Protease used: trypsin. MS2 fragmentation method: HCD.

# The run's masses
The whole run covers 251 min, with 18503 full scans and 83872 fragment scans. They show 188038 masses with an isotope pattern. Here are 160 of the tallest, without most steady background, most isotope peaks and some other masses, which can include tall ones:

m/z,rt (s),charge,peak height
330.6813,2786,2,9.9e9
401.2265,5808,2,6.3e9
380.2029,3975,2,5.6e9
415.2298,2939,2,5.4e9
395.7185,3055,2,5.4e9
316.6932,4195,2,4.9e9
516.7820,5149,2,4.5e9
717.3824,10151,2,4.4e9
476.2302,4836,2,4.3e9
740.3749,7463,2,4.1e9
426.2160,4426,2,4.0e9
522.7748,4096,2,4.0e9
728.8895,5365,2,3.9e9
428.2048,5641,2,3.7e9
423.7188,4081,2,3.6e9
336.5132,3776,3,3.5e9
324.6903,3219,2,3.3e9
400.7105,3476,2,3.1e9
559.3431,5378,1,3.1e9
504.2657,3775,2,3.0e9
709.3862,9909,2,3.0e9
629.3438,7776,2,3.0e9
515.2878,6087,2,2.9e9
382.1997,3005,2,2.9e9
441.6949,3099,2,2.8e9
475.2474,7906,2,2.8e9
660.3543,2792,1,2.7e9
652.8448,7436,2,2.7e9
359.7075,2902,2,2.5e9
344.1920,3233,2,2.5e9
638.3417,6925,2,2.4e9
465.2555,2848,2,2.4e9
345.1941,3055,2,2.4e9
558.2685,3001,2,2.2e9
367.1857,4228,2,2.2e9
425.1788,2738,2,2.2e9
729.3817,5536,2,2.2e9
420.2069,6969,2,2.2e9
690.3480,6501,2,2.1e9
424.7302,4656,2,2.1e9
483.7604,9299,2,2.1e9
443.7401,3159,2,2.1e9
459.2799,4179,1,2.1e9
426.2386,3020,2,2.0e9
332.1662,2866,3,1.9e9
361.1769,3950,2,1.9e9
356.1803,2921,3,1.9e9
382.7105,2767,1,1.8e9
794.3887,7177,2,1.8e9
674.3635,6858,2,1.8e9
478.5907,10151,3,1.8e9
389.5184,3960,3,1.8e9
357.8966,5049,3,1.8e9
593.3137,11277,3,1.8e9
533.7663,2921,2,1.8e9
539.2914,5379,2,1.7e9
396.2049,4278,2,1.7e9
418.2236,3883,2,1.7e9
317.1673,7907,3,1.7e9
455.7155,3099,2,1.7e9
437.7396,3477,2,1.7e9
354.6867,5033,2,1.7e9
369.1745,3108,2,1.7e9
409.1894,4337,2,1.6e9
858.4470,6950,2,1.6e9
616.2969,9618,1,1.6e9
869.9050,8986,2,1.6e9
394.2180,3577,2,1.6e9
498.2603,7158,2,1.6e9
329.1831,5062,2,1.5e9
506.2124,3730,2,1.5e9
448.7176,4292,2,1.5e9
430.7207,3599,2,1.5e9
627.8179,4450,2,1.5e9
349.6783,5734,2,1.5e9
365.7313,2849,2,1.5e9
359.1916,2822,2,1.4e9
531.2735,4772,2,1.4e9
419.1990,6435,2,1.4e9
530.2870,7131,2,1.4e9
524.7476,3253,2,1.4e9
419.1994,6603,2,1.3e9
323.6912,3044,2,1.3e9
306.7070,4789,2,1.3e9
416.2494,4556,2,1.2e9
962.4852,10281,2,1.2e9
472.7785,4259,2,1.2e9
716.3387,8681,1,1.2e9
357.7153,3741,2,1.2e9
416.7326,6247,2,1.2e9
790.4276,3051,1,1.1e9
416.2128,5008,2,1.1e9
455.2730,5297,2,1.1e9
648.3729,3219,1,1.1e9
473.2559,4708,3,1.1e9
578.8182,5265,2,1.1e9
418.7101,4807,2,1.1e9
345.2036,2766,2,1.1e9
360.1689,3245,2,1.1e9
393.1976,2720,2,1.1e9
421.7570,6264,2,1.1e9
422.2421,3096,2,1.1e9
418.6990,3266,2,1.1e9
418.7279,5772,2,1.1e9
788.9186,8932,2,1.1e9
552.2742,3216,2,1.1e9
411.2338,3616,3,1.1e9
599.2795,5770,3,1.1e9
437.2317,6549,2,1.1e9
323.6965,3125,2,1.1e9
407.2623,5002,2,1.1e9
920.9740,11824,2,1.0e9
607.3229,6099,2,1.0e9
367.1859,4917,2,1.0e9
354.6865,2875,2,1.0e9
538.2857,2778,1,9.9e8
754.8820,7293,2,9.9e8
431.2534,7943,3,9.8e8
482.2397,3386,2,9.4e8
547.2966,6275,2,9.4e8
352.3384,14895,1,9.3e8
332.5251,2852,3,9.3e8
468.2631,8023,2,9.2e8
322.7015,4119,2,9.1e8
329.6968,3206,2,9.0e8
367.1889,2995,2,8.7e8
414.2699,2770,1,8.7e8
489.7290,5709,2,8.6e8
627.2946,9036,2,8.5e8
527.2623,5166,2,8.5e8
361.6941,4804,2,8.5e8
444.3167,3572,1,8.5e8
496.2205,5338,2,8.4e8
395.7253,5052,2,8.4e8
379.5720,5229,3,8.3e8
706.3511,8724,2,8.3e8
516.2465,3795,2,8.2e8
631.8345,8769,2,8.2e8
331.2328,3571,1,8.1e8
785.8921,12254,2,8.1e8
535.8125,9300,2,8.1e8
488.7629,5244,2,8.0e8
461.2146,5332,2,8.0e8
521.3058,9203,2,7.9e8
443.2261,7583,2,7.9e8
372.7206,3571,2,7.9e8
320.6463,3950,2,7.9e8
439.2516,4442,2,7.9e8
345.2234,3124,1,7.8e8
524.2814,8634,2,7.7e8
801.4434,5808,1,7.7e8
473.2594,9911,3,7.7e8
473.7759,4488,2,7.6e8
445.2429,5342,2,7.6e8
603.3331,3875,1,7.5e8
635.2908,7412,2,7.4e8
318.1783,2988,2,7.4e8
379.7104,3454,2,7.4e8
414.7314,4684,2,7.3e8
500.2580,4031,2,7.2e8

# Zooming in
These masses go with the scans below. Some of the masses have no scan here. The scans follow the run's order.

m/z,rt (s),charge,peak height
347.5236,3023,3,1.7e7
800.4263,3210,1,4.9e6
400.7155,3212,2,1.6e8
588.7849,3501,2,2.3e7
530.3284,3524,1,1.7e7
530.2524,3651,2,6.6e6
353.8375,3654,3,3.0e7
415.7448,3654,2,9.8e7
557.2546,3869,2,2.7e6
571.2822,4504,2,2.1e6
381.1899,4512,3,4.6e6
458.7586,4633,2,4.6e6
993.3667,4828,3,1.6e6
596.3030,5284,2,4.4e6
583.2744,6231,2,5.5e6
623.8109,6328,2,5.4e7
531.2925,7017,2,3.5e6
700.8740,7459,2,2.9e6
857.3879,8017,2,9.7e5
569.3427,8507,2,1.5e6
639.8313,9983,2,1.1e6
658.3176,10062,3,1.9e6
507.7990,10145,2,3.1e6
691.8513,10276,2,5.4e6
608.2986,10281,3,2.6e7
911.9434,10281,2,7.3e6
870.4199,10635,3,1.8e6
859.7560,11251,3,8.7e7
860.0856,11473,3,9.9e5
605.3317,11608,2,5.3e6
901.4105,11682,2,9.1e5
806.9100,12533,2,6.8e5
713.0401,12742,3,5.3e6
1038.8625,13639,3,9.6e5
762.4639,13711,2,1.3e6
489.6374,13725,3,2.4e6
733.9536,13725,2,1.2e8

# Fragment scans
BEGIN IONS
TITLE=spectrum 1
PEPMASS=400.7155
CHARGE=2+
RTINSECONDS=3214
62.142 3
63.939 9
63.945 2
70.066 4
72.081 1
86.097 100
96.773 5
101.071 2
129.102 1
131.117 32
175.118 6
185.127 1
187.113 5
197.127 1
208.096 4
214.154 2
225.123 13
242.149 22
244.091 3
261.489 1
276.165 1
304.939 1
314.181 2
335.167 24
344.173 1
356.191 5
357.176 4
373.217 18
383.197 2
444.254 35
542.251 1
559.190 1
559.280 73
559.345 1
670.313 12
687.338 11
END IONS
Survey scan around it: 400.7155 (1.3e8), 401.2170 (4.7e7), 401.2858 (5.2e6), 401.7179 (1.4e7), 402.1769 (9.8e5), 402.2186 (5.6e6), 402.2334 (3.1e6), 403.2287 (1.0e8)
Peak annotations: y1 +R = 175.118 | y2 +T = 276.165 | y3 +P = 373.217 | y4 +A = 444.254 | y5 +D = 559.280 | y6 +Q = 687.338 | y6 2+ = 344.173 | b2 +LQ = 242.149 | b3 +D = 357.176 | y3-NH3 = 356.191 | y5-NH3 = 542.251 | y6-NH3 = 670.313 | y6-H2O 2+ = 335.167 | b2-NH3 = 225.123 | a2 = 214.154 | int. QD = 244.091 | immonium P = 70.066 | immonium L/I = 86.097 | immonium Q = 101.071
Peptide candidates:
  LQDAPTR | high, 99%

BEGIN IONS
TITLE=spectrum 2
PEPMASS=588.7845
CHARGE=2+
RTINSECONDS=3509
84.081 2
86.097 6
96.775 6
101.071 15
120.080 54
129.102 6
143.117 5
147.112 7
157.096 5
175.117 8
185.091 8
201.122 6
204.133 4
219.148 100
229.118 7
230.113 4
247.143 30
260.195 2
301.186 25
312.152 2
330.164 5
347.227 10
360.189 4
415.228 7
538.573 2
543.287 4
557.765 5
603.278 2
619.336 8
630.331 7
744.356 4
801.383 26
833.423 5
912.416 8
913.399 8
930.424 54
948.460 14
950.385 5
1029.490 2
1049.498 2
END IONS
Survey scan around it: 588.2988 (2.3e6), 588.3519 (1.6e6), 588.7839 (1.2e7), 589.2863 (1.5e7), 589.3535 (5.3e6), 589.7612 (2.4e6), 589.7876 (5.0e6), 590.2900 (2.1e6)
Peak annotations: y1 +K = 147.112 | y2 +G = 204.133 | y3 +P = 301.186 | y4 +N = 415.228 | y5 +Q = 543.287 | y7 +NS = 744.356 | y8 +G = 801.383 | y9 +E = 930.424 | y10 +V = 1029.490 | b2 +FV = 247.143 | y1-H2O = 129.102 | y9-H2O = 912.416 | y9-NH3 = 913.399 | a2 = 219.148 | int. VE-CO = 201.122 | int. VE = 229.118 | immonium K-NH3 = 84.081 | immonium Q = 101.071 | immonium F = 120.080
Peptide candidates:
  FVEGNSQNPGK | high, 99%

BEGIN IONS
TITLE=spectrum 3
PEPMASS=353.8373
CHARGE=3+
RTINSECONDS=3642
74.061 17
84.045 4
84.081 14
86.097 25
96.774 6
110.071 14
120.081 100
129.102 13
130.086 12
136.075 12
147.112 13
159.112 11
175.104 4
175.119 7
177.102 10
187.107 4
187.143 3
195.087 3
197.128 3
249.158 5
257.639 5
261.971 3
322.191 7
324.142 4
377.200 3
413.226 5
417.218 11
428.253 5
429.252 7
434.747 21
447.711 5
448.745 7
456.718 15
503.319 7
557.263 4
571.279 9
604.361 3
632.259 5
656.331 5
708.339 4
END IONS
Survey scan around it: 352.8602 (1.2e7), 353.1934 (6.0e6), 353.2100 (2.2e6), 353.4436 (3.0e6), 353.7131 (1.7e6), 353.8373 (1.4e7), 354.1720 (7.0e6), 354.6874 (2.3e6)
Peak annotations: y1 +K = 147.112 | y1 2+ = 74.061 | y3 +TE = 377.200 | y4 2+ +H = 257.639 | y5 +G = 571.279 | y6 +H = 708.339 | y8 2+ +GF = 456.718 | y1-H2O = 129.102 | y1-NH3 = 130.086 | y8-H2O 2+ = 447.711 | a2 = 177.102 | int. HG = 195.087 | immonium E-H2O = 84.045 | immonium K-NH3 = 84.081 | immonium H = 110.071 | immonium F = 120.081
Peptide candidates:
  FGFHGHTEK | high, 99%

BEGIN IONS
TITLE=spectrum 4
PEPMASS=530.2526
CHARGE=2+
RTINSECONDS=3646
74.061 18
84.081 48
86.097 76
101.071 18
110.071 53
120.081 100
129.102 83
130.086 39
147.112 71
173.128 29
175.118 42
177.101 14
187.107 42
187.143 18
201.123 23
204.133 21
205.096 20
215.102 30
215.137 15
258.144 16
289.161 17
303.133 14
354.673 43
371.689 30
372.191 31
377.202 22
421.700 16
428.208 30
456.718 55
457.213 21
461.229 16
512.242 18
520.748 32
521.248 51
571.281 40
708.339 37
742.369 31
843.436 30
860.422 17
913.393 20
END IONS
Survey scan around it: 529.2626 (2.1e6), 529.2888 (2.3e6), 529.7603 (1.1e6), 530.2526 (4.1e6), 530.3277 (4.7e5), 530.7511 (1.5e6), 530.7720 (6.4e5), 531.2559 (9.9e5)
The same neutral mass as scan 3, at another charge and at about the same time. Recurring here: scan 3's y1, y3, y5, y6 and y8 2+.
Peak annotations: y1 +K = 147.112 | y3 +TE = 377.202 | y5 +GH = 571.281 | y6 +H = 708.339 | y6 2+ = 354.673 | y7 2+ +F = 428.208 | y8 2+ +G = 456.718 | b2 +FG = 205.096 | b8 = 913.393 | y1-H2O = 129.102 | y1-NH3 = 130.086 | y2-H2O = 258.144 | a2 = 177.101 | precursor-H2O 2+ = 521.248 | immonium T = 74.061 | immonium K-NH3 = 84.081 | immonium H = 110.071 | immonium F = 120.081
Peptide candidates:
  FGFHGHTEK | high, 99%

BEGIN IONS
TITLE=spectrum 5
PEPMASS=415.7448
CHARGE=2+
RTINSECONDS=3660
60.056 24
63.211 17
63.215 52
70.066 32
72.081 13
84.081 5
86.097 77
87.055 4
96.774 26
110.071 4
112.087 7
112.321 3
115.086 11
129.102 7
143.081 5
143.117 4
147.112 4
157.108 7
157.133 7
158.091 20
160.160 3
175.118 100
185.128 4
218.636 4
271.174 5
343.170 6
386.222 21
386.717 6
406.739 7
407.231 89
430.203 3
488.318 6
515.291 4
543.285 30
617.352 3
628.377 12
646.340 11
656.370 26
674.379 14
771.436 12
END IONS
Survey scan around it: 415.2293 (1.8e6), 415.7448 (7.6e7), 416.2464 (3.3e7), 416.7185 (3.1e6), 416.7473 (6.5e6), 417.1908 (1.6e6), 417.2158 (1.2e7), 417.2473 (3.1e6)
Peak annotations: y1 +R = 175.118 | y4 +SLI = 488.318 | y5 +E = 617.352 | y6 +G = 674.379 | b3 +RGE = 343.170 | b4 +S = 430.203 | b5 +L = 543.285 | b6 +I = 656.370 | y1-H2O = 157.108 | y1-NH3 = 158.091 | y2-NH3 = 271.174 | a5 = 515.291 | a6 = 628.377 | precursor-H2O 2+ = 406.739 | precursor-NH3 2+ = 407.231 | immonium L/I = 86.097 | immonium R-NH3 = 112.087
Peptide candidates:
  RGESLIR | high, 99%

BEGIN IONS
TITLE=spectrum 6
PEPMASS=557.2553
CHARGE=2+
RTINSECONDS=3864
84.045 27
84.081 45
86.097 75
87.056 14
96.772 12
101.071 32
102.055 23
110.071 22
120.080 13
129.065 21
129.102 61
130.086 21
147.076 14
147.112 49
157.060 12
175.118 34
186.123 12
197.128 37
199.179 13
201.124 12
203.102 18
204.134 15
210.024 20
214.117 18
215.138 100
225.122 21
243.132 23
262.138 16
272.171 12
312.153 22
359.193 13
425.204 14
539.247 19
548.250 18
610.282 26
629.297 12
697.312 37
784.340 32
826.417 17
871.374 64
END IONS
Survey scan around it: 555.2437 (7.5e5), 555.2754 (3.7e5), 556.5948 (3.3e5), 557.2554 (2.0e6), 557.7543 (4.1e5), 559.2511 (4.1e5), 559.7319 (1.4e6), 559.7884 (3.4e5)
Peak annotations: y1 +K = 147.112 | y2 +D = 262.138 | y3 +Y = 425.204 | y4 +N = 539.247 | y5 +A = 610.282 | y6 +S = 697.312 | y7 +S = 784.340 | y8 +S = 871.374 | b2 +EL = 243.132 | y1-H2O = 129.102 | y1-NH3 = 130.086 | b2-H2O = 225.122 | b3-H2O = 312.153 | a1 = 102.055 | a2 = 215.138 | precursor-H2O 2+ = 548.250 | int. LS = 201.124 | immonium E-H2O = 84.045 | immonium K-NH3 = 84.081 | immonium L/I = 86.097 | immonium N = 87.056
Peptide candidates:
  ELSSSANYDK | high, 99%

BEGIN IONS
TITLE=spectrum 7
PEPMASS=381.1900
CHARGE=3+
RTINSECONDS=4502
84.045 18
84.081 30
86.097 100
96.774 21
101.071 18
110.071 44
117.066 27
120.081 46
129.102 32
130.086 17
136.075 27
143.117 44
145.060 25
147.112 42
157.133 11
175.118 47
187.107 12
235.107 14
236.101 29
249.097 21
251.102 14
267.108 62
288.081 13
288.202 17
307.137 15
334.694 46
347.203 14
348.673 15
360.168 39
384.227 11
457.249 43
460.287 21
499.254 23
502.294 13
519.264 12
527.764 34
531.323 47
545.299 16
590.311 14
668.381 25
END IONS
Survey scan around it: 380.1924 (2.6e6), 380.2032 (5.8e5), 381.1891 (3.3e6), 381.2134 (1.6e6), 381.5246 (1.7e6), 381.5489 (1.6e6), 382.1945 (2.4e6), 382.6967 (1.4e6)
Peak annotations: y1 +R = 175.118 | y3 +TA = 347.203 | y4 +L = 460.287 | y5 +A = 531.323 | y6 +H = 668.381 | y6 2+ = 334.694 | y7 2+ +V = 384.227 | y9 2+ +DD = 499.254 | y10 2+ +G = 527.764 | b2 +SG = 145.060 | a2 = 117.066 | int. GDD = 288.081 | immonium L/I = 86.097 | immonium H = 110.071
Peptide candidates:
  SGDDVHALTAR | high, 99%

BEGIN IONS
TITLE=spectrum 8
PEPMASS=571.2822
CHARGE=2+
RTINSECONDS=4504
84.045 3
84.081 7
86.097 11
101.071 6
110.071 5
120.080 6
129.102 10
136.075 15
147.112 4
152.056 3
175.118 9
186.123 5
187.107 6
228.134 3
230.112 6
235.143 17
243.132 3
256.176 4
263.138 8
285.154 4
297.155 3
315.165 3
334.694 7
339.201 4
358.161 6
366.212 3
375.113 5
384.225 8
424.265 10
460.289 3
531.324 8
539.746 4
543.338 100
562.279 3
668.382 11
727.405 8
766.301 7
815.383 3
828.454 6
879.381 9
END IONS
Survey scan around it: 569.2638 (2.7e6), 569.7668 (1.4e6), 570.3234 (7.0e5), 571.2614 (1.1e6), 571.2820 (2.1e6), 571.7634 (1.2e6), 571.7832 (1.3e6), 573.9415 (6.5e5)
Same neutral mass as scan 7, in a different charge state and at about the same time. Recurring here: that scan's y1, y4, y5, y6, y6 2+ and y7 2+.
Peak annotations: y1 +R = 175.118 | y4 +LTA = 460.289 | y5 +A = 531.324 | y6 +H = 668.382 | y6 2+ = 334.694 | y7 2+ +V = 384.225 | b4 = 375.113 | precursor-H2O 2+ = 562.279 | immonium L/I = 86.097 | immonium H = 110.071
Peptide candidates:
  SGDDVHALTAR | high, 99%

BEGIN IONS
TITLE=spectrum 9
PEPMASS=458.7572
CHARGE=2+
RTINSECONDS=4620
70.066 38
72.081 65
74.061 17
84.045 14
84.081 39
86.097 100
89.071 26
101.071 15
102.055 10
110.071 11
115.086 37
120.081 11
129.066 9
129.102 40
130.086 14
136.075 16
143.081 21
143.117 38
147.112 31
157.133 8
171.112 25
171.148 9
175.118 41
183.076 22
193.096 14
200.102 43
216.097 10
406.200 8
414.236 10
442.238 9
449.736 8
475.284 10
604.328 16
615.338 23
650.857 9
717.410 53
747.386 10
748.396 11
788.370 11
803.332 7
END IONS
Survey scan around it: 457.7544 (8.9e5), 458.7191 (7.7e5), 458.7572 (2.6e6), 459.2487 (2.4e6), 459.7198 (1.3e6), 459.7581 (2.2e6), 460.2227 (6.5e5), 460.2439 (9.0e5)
Peak annotations: y1 +K = 147.112 | y5 = 475.284 | y6 +E = 604.328 | y7 +L = 717.410 | b2 +AQ = 200.102 | y1-H2O = 129.102 | y1-NH3 = 130.086 | y8-H2O 2+ = 414.236 | b2-NH3 = 183.076 | int. ASG = 216.097 | immonium E-H2O = 84.045 | immonium K-NH3 = 84.081 | immonium L/I = 86.097 | immonium Q = 101.071 | immonium E = 102.055
Peptide candidates:
  AQLEASGIK | high, 99%

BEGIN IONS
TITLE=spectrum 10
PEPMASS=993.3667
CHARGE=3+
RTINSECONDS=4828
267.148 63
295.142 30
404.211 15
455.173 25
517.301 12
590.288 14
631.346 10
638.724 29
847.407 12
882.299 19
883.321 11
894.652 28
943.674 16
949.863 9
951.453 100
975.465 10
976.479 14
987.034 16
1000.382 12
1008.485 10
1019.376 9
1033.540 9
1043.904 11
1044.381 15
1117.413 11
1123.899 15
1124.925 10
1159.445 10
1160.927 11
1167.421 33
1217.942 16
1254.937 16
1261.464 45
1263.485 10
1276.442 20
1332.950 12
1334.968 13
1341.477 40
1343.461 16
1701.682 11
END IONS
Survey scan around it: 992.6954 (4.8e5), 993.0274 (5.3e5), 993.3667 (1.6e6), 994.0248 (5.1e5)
Peak annotations: no assignments
Peptide candidates: unassigned

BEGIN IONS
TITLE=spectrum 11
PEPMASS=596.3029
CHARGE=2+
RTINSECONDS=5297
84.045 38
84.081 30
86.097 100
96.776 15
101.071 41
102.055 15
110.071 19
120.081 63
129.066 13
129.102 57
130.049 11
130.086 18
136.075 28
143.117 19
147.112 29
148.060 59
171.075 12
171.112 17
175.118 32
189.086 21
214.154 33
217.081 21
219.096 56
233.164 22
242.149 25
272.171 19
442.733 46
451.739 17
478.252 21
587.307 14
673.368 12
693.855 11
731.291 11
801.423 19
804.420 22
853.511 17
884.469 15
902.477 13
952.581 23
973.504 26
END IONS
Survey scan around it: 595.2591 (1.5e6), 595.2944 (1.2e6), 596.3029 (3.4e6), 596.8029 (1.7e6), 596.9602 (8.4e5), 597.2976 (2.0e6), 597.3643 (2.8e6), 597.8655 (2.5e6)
Peak annotations: y1 +E = 148.060 | y2 +A = 219.096 | b7 = 673.368 | b8 +Q = 801.423 | b9 +T = 902.477 | b9 2+ = 451.739 | b10 +A = 973.504 | y1-H2O = 130.049 | b9-H2O = 884.469 | b9-H2O 2+ = 442.733 | b10-H2O 2+ = 478.252 | immonium E-H2O = 84.045 | immonium K-NH3 = 84.081 | immonium Q = 101.071 | immonium E = 102.055 | immonium F = 120.081
Peptide candidates:
  KGTPFAAQTAAE | fairly high, 90%

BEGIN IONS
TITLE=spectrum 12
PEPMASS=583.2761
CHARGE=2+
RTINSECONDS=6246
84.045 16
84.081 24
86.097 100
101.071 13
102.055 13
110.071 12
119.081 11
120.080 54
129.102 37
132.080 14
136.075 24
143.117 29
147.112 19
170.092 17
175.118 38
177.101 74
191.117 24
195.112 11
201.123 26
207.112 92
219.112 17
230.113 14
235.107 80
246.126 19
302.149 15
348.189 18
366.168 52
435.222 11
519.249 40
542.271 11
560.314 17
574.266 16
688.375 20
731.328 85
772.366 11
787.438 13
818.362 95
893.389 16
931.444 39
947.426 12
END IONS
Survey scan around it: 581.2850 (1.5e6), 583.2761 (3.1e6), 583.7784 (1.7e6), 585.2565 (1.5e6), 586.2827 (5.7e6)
Peak annotations: y1 +R = 175.118 | y5 = 519.249 | y7 +PD = 731.328 | y7 2+ = 366.168 | y8 +S = 818.362 | y9 +I = 931.444 | b2 +SF = 235.107 | b3 +I = 348.189 | b4 +S = 435.222 | a2 = 207.112 | precursor-H2O 2+ = 574.266 | int. IS = 201.123 | int. AGT = 230.113 | immonium L/I = 86.097 | immonium F = 120.080
Peptide candidates:
  SFISPDAGTDR | high, 99%

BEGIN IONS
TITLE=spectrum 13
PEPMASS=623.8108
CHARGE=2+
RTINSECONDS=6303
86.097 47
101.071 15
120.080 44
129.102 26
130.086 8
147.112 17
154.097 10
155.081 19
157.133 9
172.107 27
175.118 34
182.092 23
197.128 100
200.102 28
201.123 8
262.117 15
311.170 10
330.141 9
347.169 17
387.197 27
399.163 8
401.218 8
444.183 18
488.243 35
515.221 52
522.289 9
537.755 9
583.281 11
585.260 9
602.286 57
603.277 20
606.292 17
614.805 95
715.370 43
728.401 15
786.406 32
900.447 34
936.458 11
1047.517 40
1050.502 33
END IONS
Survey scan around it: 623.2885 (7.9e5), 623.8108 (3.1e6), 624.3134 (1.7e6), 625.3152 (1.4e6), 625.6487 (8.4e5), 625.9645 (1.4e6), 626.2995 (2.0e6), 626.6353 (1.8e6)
Peak annotations: y1 +R = 175.118 | y3 +PD = 387.197 | y4 +T = 488.243 | y5 +N = 602.286 | y6 +I = 715.370 | y7 +A = 786.406 | y8 +N = 900.447 | y9 +F = 1047.517 | b2 +QA = 200.102 | b3 +F = 347.169 | y5-NH3 = 585.260 | b2-H2O = 182.092 | b3-NH3 = 330.141 | b4-NH3 = 444.183 | b5-NH3 = 515.221 | a1 = 101.071 | a2 = 172.107 | precursor-H2O 2+ = 614.805 | int. FN = 262.117 | immonium L/I = 86.097 | immonium F = 120.080
Peptide candidates:
  QAFNAINTPDR | high, 99%

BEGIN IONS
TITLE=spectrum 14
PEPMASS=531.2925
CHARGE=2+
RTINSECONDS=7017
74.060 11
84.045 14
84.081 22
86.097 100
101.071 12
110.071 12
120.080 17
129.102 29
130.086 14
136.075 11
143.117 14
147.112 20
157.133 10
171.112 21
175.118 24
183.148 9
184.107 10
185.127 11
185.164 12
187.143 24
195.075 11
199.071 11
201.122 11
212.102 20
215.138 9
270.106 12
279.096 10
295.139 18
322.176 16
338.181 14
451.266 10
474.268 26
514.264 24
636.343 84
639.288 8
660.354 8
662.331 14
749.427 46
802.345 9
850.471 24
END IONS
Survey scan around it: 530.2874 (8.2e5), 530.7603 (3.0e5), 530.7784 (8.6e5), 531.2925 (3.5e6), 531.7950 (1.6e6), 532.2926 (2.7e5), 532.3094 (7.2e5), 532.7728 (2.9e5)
Peak annotations: y1 +R = 175.118 | y2 +Y = 338.181 | y3 +I = 451.266 | y5 +GQ = 636.343 | y6 +I = 749.427 | y7 +T = 850.471 | y8 2+ +P = 474.268 | b2 +NP = 212.102 | b2-NH3 = 195.075 | b3-H2O = 295.139 | a2 = 184.107 | int. IG-CO = 143.117 | int. IG = 171.112 | int. TI-CO = 187.143 | int. TI = 215.138 | immonium T = 74.060 | immonium Q-NH3 = 84.045 | immonium L/I = 86.097 | immonium Q = 101.071 | immonium Y = 136.075
Peptide candidates:
  NPTIGQIYR | fairly high, 90%

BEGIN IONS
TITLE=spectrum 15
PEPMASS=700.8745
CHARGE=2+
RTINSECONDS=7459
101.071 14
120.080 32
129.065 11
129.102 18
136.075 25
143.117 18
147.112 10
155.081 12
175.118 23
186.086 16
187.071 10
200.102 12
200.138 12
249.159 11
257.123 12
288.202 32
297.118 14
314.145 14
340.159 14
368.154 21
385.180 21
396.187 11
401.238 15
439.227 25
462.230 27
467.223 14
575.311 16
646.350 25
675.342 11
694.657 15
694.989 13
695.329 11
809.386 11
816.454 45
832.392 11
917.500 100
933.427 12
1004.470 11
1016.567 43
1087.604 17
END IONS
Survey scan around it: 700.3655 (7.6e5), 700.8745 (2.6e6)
Peak annotations: y1 +K = 147.112 | y5 = 462.230 | y6 +L = 575.311 | y7 +A = 646.350 | y9 +GI = 816.454 | y10 +T = 917.500 | y11 +V = 1016.567 | y12 +A = 1087.604 | b2 +GA = 129.065 | b3 +A = 200.102 | b4 +N = 314.145 | b5 +A = 385.180 | y1-H2O = 129.102 | b4-NH3 = 297.118 | b5-NH3 = 368.154 | b6-NH3 = 467.223 | a2 = 101.071 | int. AN = 186.086 | int. AAN = 257.123
Peptide candidates:
  GAANAVTGIALGGSNK | high, 99%

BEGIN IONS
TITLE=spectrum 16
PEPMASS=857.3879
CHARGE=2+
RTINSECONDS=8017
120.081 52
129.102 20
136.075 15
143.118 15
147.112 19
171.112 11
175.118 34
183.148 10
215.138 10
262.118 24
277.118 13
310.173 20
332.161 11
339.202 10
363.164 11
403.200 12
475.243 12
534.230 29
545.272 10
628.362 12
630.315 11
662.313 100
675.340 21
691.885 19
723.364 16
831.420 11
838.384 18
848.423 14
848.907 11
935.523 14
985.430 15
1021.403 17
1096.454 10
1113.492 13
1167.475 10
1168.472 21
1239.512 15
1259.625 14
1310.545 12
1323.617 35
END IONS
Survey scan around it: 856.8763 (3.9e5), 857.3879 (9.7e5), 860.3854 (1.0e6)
Peak annotations: y1 +K = 147.112 | y2 +Y = 310.173 | y6 = 723.364 | y7 +N(+0.98) = 838.384 | y8 +M(+15.99) = 985.430 | y9 +Q = 1113.492 | y11 +PI = 1323.617 | y11 2+ = 662.313 | b3 +GGF = 262.118 | y1-H2O = 129.102 | y9-NH3 = 1096.454 | y11-CH4SO = 1259.625 | y11-CH4SO 2+ = 630.315 | int. FE = 277.118 | int. PIQ = 339.202 | immonium F = 120.081 | immonium Y = 136.075
Peptide candidates:
  GGFEPIQM(+15.99)N(+0.98)GQEVYK | high, 99%

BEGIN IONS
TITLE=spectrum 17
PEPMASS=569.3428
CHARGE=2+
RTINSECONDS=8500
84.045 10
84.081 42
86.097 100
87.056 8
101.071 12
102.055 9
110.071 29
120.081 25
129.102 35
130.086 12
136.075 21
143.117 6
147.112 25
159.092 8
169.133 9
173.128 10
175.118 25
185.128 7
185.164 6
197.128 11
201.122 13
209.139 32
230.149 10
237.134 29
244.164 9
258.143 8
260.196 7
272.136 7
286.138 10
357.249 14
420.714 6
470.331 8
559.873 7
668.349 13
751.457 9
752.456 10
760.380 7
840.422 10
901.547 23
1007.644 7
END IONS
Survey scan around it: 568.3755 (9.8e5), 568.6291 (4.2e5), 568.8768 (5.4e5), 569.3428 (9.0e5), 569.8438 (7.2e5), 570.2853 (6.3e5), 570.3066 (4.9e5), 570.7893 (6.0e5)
Peak annotations: y1 +K = 147.112 | y2 +I = 260.196 | y4 +PL = 470.331 | y8 = 901.547 | b2 +HV = 237.134 | b6 = 668.349 | y1-H2O = 129.102 | y1-NH3 = 130.086 | a2 = 209.139 | immonium K-NH3 = 84.081 | immonium L/I = 86.097 | immonium N = 87.056 | immonium H = 110.071 | immonium F = 120.081
Peptide candidates:
  HVFLGNPLIK | fairly high, 90%

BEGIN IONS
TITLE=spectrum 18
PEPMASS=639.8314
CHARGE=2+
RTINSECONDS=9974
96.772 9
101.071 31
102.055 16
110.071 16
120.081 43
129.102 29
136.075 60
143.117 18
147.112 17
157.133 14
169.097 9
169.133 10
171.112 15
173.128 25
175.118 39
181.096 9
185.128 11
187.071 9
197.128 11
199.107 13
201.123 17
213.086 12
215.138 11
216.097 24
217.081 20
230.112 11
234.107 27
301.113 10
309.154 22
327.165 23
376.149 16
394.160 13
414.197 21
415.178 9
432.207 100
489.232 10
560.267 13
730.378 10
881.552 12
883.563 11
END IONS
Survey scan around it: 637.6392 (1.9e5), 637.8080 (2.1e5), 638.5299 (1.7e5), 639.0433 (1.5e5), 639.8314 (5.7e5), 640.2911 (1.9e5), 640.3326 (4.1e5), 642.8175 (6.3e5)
Peak annotations: y2 +QS = 234.107 | y4 +PT = 432.207 | b3 +ETY = 394.160 | y2-H2O = 216.097 | y2-NH3 = 217.081 | y4-H2O = 414.197 | y4-NH3 = 415.178 | b2-H2O = 213.086 | b3-H2O = 376.149 | b4-H2O = 489.232 | b5-H2O = 560.267 | b7-H2O = 730.378 | a1 = 102.055 | int. LG-CO = 143.117 | int. IA-CO = 157.133 | int. VP-CO = 169.133 | int. LG = 171.112 | int. PT-H2O = 181.096 | int. IA = 185.128 | int. VP = 197.128 | int. PT = 199.107 | int. TQ = 230.112 | int. PTQ-H2O = 309.154 | int. PTQ = 327.165 | immonium Q = 101.071 | immonium Y = 136.075
Peptide candidates:
  ETYIALGVPTQS | fairly high, 90%

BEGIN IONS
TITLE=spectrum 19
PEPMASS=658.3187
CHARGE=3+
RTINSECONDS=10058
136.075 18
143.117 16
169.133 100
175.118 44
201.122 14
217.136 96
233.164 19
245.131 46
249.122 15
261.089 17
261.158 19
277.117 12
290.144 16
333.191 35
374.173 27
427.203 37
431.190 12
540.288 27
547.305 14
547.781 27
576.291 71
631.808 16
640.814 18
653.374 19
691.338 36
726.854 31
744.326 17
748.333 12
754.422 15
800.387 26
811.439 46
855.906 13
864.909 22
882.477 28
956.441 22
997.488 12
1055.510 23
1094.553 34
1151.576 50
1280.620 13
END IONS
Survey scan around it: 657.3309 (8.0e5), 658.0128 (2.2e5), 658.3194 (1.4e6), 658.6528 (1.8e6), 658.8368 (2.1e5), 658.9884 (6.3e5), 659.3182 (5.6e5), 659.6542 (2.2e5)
Peak annotations: y1 +R = 175.118 | y2 +D = 290.144 | y3 +H = 427.203 | y4 +L = 540.288 | y5 +L = 653.374 | y6 +T = 754.422 | y7 +G = 811.439 | y8 +A = 882.477 | y10 +PD = 1094.553 | y10 2+ = 547.781 | y11 +G = 1151.576 | y11 2+ = 576.291 | y12 +E = 1280.620 | y12 2+ = 640.814 | y13 2+ +T = 691.338 | y14 2+ +A = 726.854 | y15 2+ +F = 800.387 | y16 2+ +E = 864.909 | b2 +LM = 245.131 | b3 +E = 374.173 | y12-H2O 2+ = 631.808 | y16-H2O 2+ = 855.906 | a2 = 217.136 | int. EF-CO = 249.122 | int. ME = 261.089 | int. EF = 277.117
Peptide candidates:
  LMEFATEGPDAGTLLHDR | high, 99%

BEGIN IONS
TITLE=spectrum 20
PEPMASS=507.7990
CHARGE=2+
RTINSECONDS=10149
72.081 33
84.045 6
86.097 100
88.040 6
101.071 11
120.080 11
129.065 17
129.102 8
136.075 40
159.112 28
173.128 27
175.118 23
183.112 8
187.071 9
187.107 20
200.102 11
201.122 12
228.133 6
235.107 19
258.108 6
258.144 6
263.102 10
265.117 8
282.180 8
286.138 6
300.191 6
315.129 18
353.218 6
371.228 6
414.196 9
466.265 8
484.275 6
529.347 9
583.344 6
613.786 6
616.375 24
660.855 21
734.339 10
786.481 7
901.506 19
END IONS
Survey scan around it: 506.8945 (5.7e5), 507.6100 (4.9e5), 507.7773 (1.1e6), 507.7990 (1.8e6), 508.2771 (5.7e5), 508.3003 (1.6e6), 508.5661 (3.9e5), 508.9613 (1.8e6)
Peak annotations: y1 +R = 175.118 | y5 = 529.347 | y6 +S = 616.375 | y8 +GL = 786.481 | y9 +N(+0.98) = 901.506 | b3 +LN(+0.98)G = 286.138 | a2 = 201.122 | a3 = 258.144 | int. LSGL = 371.228 | immonium L/I = 86.097
Peptide candidates:
  LN(+0.98)GLSGLLAR | high, 99%

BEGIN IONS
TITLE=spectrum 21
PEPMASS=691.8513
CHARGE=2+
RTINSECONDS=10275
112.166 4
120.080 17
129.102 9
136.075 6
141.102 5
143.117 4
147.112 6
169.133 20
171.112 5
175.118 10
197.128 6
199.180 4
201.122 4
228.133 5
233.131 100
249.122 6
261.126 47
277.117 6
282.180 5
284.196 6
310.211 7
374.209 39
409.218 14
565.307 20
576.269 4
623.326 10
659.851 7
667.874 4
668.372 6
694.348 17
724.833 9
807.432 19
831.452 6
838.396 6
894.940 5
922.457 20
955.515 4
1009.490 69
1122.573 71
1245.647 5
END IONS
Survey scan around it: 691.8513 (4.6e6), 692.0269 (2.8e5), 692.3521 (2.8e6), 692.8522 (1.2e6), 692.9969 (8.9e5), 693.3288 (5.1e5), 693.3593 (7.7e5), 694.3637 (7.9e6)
Peak annotations: y1 +R = 175.118 | y3 +AY = 409.218 | y5 +GV = 565.307 | y6 +E = 694.348 | y7 +L = 807.432 | y8 +D = 922.457 | y9 +S = 1009.490 | y10 +L = 1122.573 | b2 +M(+15.99)I = 261.126 | b3 +L = 374.209 | b5 +SD = 576.269 | b2-CH4SO = 197.128 | b3-CH4SO = 310.211 | a2 = 233.131 | precursor-CH4SO 2+ = 659.851 | int. VA-CO = 143.117 | int. VA = 171.112 | int. LS = 201.122 | int. GVA = 228.133 | immonium Y = 136.075
Peptide candidates:
  M(+15.99)ILSDLEGVAYR | high, 99%

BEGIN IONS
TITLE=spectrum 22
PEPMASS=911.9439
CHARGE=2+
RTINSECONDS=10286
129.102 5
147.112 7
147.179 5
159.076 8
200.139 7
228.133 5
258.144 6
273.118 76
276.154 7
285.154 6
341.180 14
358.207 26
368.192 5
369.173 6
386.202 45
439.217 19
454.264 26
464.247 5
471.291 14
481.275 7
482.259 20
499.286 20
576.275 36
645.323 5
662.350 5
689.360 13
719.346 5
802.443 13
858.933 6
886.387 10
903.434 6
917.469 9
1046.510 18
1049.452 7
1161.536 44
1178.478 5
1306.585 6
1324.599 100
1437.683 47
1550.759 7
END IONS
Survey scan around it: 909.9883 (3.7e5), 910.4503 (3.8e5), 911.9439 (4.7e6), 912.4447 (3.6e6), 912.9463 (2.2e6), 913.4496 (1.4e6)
Peak annotations: y1 +K = 147.112 | y2 +E = 276.154 | y3 +Y = 439.217 | y4 +H = 576.275 | y5 +L = 689.360 | y6 +L = 802.443 | y7 +D = 917.469 | y8 +E = 1046.510 | y9 +D = 1161.536 | y10 +Y = 1324.599 | y11 +L = 1437.683 | y11 2+ = 719.346 | y12 +L = 1550.759 | b2 +TG = 159.076 | b3 +N = 273.118 | b4 +L = 386.202 | b5 +L = 499.286 | b6 +Y = 662.350 | y1-H2O = 129.102 | y2-H2O = 258.144 | y10-H2O = 1306.585 | b4-H2O = 368.192 | b4-NH3 = 369.173 | b5-H2O = 481.275 | b5-NH3 = 482.259 | b6-NH3 = 645.323 | a4 = 358.207 | a5 = 471.291 | precursor-NH3 2+ = 903.434 | int. NL-CO = 200.139 | int. NL = 228.133 | int. GNL = 285.154
Peptide candidates:
  TGNLLYDEDLLHYEK | high, 99%

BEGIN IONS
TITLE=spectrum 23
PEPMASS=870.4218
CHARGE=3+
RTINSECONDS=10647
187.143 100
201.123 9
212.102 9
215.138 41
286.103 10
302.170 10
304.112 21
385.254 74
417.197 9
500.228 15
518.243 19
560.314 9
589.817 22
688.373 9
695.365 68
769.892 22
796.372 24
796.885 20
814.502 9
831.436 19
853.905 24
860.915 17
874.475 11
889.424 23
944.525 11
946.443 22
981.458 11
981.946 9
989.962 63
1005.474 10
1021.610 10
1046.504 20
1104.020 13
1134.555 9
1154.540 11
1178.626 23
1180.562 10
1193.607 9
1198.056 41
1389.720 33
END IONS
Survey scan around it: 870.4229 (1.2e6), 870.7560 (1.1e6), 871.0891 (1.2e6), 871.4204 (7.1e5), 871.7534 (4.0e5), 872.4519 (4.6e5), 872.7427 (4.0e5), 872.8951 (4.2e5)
Peak annotations: y3 +PIR = 385.254 | y6 +W(+31.99)LD = 831.436 | y9 +PHI = 1178.626 | y9 2+ = 589.817 | y11 +PN = 1389.720 | y11 2+ = 695.365 | y14 2+ +DSD = 853.905 | y15 2+ +A = 889.424 | y16 2+ +N = 946.443 | y17 2+ +S = 989.962 | y18 2+ +I = 1046.504 | y19 2+ +D = 1104.020 | y20 2+ +T = 1154.540 | y21 2+ +S = 1198.056 | b2 +TI = 215.138 | b3 +S = 302.170 | b5 +TD = 518.243 | y17-NH3 2+ = 981.458 | b5-H2O = 500.228 | a2 = 187.143 | int. IS = 201.123 | int. PN = 212.102 | int. STD-H2O = 286.103 | int. STD = 304.112 | int. ISTD = 417.197
Peptide candidates:
  TISTDISNADSDPNPHIW(+31.99)LDPIR | fairly high, 85%

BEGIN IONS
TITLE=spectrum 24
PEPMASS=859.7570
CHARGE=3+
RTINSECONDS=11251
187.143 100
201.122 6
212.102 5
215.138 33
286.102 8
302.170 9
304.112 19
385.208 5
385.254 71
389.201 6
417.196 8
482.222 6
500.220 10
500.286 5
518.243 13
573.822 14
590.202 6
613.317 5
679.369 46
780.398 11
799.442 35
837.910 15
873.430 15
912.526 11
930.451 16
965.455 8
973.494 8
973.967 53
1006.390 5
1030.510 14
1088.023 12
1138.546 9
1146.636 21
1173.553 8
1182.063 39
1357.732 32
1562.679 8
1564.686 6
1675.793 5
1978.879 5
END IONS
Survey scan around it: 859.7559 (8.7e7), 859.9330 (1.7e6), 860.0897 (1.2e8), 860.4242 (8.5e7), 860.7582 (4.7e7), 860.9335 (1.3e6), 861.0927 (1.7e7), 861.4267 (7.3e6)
Against scan 23, this peptide measures about 31.99 Da lighter. Shared peaks include that scan's b2, b3, b5 and y3. Moved by the same mass, divided by the ion's charge: scan 23's y6 to 799.442, y9 to 1146.636, y9 2+ to 573.822, y11 to 1357.732, y11 2+ to 679.369.
Peak annotations: y3 +PIR = 385.254 | y6 +WLD = 799.442 | y7 +I = 912.526 | y9 +PH = 1146.636 | y9 2+ = 573.822 | y11 +PN = 1357.732 | y11 2+ = 679.369 | y13 2+ +SD = 780.398 | y14 2+ +D = 837.910 | y15 2+ +A = 873.430 | y16 2+ +N = 930.451 | y17 2+ +S = 973.967 | y18 2+ +I = 1030.510 | y19 2+ +D = 1088.023 | y20 2+ +T = 1138.546 | y21 2+ +S = 1182.063 | b2 +TI = 215.138 | b3 +S = 302.170 | b5 +TD = 518.243 | y17-NH3 2+ = 965.455 | y21-NH3 2+ = 1173.553 | b4-H2O = 385.208 | b6-H2O = 613.317 | a2 = 187.143 | int. IS = 201.122 | int. PN = 212.102 | int. STD-H2O = 286.102 | int. STD = 304.112 | int. ISTD = 417.196
Peptide candidates:
  TISTDISNADSDPNPHIWLDPIR | high, 99%

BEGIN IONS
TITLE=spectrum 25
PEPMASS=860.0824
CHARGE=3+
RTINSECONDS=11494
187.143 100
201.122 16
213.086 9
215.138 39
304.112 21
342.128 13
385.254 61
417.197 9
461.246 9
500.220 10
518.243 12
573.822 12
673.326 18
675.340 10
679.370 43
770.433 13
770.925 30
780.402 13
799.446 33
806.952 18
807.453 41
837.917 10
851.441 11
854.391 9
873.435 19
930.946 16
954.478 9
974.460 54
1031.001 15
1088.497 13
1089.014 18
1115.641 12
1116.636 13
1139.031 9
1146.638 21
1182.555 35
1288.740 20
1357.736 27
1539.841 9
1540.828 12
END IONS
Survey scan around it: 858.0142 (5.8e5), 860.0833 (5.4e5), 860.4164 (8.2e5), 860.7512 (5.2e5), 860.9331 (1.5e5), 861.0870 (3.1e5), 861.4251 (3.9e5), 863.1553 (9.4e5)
Against scan 24, this peptide measures about 0.98 Da heavier. Shared peaks include that scan's y6, y9, y9 2+, y11, y11 2+, y13 2+, y14 2+ and y15 2+. Shifted by that mass, divided by the ion's charge: scan 24's y16 2+ to 930.946, y17 2+ to 974.460, y18 2+ to 1031.001, y20 2+ to 1139.031, y21 2+ to 1182.555.
Peak annotations: y3 +PIR = 385.254 | y6 +WLD = 799.446 | y9 +PHI = 1146.638 | y9 2+ = 573.822 | y11 +PN = 1357.736 | y11 2+ = 679.370 | y13 2+ +SD = 780.402 | y14 2+ +D = 837.917 | y15 2+ +A = 873.435 | y16 2+ +N(+0.98) = 930.946 | y17 2+ +S = 974.460 | y18 2+ +I = 1031.001 | y20 2+ +TD = 1139.031 | y21 2+ +S = 1182.555 | b2 +TI = 215.138 | b5 +STD = 518.243 | b20-H2O 2+ = 1088.497 | a2 = 187.143 | int. IS = 201.122 | int. DP = 213.086 | int. STD = 304.112 | int. ISTD = 417.197
Peptide candidates:
  TISTDISN(+0.98)ADSDPNPHIWLDPIR | high, 99%

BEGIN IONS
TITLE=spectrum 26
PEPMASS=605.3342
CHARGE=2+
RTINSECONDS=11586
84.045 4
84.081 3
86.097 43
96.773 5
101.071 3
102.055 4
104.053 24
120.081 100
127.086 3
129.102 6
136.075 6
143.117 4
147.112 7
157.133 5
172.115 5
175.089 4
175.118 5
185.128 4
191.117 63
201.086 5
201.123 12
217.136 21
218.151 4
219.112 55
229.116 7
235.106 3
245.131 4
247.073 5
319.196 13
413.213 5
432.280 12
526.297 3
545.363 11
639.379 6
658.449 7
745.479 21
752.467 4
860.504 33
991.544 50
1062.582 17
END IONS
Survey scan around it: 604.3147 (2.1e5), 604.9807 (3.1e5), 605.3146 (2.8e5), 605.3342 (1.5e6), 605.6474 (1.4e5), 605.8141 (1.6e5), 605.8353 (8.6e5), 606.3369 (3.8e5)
Peak annotations: y1 +K = 147.112 | y2 +A = 218.151 | y3 +T = 319.196 | y4 +L = 432.280 | y5 +L = 545.363 | y6 +L = 658.449 | y7 +S = 745.479 | y8 +D = 860.504 | y9 +M = 991.544 | y10 +A = 1062.582 | b2 +FA = 219.112 | y1-H2O = 129.102 | y2-NH3 = 201.123 | a2 = 191.117 | int. MD = 247.073 | immonium K-NH3 = 84.081 | immonium L/I = 86.097 | immonium M = 104.053 | immonium F = 120.081
Peptide candidates:
  FAMDSLLLTAK | fairly high, 90%

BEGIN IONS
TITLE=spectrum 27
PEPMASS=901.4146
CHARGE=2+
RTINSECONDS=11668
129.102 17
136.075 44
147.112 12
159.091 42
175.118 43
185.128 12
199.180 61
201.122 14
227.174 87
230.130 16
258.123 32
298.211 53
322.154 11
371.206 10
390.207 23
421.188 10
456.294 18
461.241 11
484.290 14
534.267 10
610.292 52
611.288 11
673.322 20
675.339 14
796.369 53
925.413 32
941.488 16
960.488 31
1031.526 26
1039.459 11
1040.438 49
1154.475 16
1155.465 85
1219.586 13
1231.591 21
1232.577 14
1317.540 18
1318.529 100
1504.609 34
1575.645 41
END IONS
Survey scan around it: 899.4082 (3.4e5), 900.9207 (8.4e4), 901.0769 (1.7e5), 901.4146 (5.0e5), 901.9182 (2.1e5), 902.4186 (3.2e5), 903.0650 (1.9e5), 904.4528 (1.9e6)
Peak annotations: y1 +R = 175.118 | y3 +SQ = 390.207 | y5 +GY = 610.292 | y6 +W = 796.369 | y7 +E = 925.413 | y8 +N(+0.98) = 1040.438 | y9 +D = 1155.465 | y10 +Y = 1318.529 | y11 +W = 1504.609 | y12 +A = 1575.645 | b2 +IL = 227.174 | b3 +A = 298.211 | b4 +W = 484.290 | a2 = 199.180 | a4 = 456.294 | int. LA = 185.128 | int. AW-CO = 230.130 | int. AW = 258.123 | int. LAW = 371.206 | int. AWY = 421.188 | int. LAWY = 534.267 | immonium Y = 136.075 | immonium W = 159.091
Peptide candidates:
  ILAWYDN(+0.98)EWGYSQR | high, 99%

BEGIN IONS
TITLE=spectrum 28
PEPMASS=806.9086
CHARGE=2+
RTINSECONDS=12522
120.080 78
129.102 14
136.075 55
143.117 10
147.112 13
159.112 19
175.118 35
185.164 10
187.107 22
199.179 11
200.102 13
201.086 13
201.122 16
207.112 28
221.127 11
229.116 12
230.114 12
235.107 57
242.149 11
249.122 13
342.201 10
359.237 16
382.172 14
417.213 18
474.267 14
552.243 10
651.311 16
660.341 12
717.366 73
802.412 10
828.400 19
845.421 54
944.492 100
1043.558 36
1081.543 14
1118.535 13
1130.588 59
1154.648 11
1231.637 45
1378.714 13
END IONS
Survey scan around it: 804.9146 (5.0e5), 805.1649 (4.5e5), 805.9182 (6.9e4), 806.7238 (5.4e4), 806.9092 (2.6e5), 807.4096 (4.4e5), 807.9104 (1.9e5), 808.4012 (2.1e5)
Peak annotations: y1 +R = 175.118 | y3 +LA = 359.237 | y4 +D = 474.267 | y5 +W = 660.341 | y6 +G = 717.366 | y7 +Q = 845.421 | y8 +V = 944.492 | y9 +V = 1043.558 | y10 +S = 1130.588 | y11 +T = 1231.637 | y12 +F = 1378.714 | b2 +YA = 235.107 | b3 +F = 382.172 | y7-NH3 = 828.400 | b5-H2O = 552.243 | b6-H2O = 651.311 | a2 = 207.112 | int. SV-CO = 159.112 | int. SV = 187.107 | int. DL-CO = 201.122 | int. FT-CO = 221.127 | int. DL = 229.116 | int. FT = 249.122 | immonium F = 120.080 | immonium Y = 136.075
Peptide candidates:
  YAFTSVVQGWDLAR | high, 99%

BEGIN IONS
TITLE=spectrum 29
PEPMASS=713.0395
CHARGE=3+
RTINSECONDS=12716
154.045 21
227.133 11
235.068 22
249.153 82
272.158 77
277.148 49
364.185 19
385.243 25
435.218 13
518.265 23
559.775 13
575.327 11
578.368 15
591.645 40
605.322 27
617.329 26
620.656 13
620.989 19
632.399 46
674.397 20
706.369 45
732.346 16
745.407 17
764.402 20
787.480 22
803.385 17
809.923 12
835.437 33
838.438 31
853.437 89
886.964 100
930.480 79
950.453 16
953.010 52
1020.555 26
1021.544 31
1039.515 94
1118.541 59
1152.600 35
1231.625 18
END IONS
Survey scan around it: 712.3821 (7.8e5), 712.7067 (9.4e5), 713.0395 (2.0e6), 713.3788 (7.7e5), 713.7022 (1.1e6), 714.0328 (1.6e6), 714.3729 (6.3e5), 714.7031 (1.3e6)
Peak annotations: y6 = 617.329 | y7 +F = 764.402 | y8 +A = 835.437 | y9 +K(+58.01) = 1021.544 | b3 +YLS = 364.185 | b5 +PG = 518.265
Peptide candidates:
  YLSPGELDQIK(+58.01)AFVTGGQR | low, 40%

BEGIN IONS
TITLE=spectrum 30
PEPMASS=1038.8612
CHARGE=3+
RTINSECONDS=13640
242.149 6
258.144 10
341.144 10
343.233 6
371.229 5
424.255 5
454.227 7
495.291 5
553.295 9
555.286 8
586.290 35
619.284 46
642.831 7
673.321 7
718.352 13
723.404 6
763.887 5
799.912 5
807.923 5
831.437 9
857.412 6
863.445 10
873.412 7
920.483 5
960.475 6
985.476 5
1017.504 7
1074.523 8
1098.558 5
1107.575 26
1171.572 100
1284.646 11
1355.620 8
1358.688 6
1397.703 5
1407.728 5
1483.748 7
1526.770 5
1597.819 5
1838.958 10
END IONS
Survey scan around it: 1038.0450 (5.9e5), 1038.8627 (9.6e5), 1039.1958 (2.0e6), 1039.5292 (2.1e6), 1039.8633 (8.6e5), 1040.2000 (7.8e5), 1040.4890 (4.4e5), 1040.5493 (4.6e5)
Peak annotations: no assignments
Peptide candidates: not identified

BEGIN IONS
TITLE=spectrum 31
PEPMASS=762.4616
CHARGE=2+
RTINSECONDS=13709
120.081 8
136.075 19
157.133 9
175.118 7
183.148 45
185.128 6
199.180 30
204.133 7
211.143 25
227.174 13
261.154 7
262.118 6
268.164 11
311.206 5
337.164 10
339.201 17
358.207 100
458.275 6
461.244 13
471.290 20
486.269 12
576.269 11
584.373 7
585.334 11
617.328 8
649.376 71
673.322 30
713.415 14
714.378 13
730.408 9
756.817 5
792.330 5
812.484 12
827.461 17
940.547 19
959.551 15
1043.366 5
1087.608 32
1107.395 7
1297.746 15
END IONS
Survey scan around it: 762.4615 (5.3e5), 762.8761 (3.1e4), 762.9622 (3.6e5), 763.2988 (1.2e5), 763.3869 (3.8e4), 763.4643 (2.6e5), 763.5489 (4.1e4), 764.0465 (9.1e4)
Peak annotations: no assignments
Peptide candidates: unassigned

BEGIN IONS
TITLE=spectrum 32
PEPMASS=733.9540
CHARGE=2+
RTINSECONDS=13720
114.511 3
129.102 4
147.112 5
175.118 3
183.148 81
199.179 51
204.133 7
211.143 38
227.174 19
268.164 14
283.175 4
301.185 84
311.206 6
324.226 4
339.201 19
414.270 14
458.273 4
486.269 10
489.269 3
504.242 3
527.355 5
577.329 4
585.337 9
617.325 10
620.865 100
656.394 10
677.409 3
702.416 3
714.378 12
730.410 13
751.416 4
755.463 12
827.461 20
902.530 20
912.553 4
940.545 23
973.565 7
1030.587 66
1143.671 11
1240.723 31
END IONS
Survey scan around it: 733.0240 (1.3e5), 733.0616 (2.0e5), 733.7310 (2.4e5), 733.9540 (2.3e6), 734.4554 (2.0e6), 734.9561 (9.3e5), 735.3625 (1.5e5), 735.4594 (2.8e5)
Peak annotations: y1 +K = 147.112 | y2 +G = 204.133 | y3 +P = 301.185 | y4 +L = 414.270 | y5 +I = 527.355 | y6 +E = 656.394 | y7 +V = 755.463 | y8 +F = 902.530 | y9 +A = 973.565 | y10 +G = 1030.587 | y11 +I = 1143.671 | y12 +P = 1240.723 | y12 2+ = 620.865 | y13 2+ +I = 677.409 | b2 +II = 227.174 | b3 +P = 324.226 | b9 = 940.545 | y1-H2O = 129.102 | y3-H2O = 283.175 | a2 = 199.179 | a9 = 912.553 | int. IP-CO = 183.148 | int. IP = 211.143 | int. PIG = 268.164 | int. PIGA = 339.201 | int. PIGAF = 486.269 | int. FVEI = 489.269 | int. PIGAFV = 585.337
Peptide candidates:
  IIPIGAFVEILPGK | high, 99%

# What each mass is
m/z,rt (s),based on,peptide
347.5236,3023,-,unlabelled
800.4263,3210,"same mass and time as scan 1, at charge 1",LQDAPTR
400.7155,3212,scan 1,LQDAPTR
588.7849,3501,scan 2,FVEGNSQNPGK
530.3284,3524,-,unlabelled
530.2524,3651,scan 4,FGFHGHTEK
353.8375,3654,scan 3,FGFHGHTEK
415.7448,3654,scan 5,RGESLIR
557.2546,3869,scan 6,ELSSSANYDK
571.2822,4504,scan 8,SGDDVHALTAR
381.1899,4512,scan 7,SGDDVHALTAR
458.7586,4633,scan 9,AQLEASGIK
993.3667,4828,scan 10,unlabelled
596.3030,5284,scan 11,KGTPFAAQTAAE
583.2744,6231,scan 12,SFISPDAGTDR
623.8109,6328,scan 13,QAFNAINTPDR
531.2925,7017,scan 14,NPTIGQIYR
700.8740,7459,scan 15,GAANAVTGIALGGSNK
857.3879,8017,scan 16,GGFEPIQM(+15.99)N(+0.98)GQEVYK
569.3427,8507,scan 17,HVFLGNPLIK
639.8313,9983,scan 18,ETYIALGVPTQS
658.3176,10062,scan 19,LMEFATEGPDAGTLLHDR
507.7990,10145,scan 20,LN(+0.98)GLSGLLAR
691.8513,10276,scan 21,M(+15.99)ILSDLEGVAYR
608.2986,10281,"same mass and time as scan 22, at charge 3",TGNLLYDEDLLHYEK
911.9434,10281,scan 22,TGNLLYDEDLLHYEK
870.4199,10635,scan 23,TISTDISNADSDPNPHIW(+31.99)LDPIR
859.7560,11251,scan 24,TISTDISNADSDPNPHIWLDPIR
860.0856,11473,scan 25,TISTDISN(+0.98)ADSDPNPHIWLDPIR
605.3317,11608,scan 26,FAMDSLLLTAK
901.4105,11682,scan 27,ILAWYDN(+0.98)EWGYSQR
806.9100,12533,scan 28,YAFTSVVQGWDLAR
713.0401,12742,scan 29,YLSPGELDQIK(+58.01)AFVTGGQR (only a guess)
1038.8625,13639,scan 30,unlabelled
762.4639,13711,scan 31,unlabelled
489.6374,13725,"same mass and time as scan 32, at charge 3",IIPIGAFVEILPGK
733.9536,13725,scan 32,IIPIGAFVEILPGK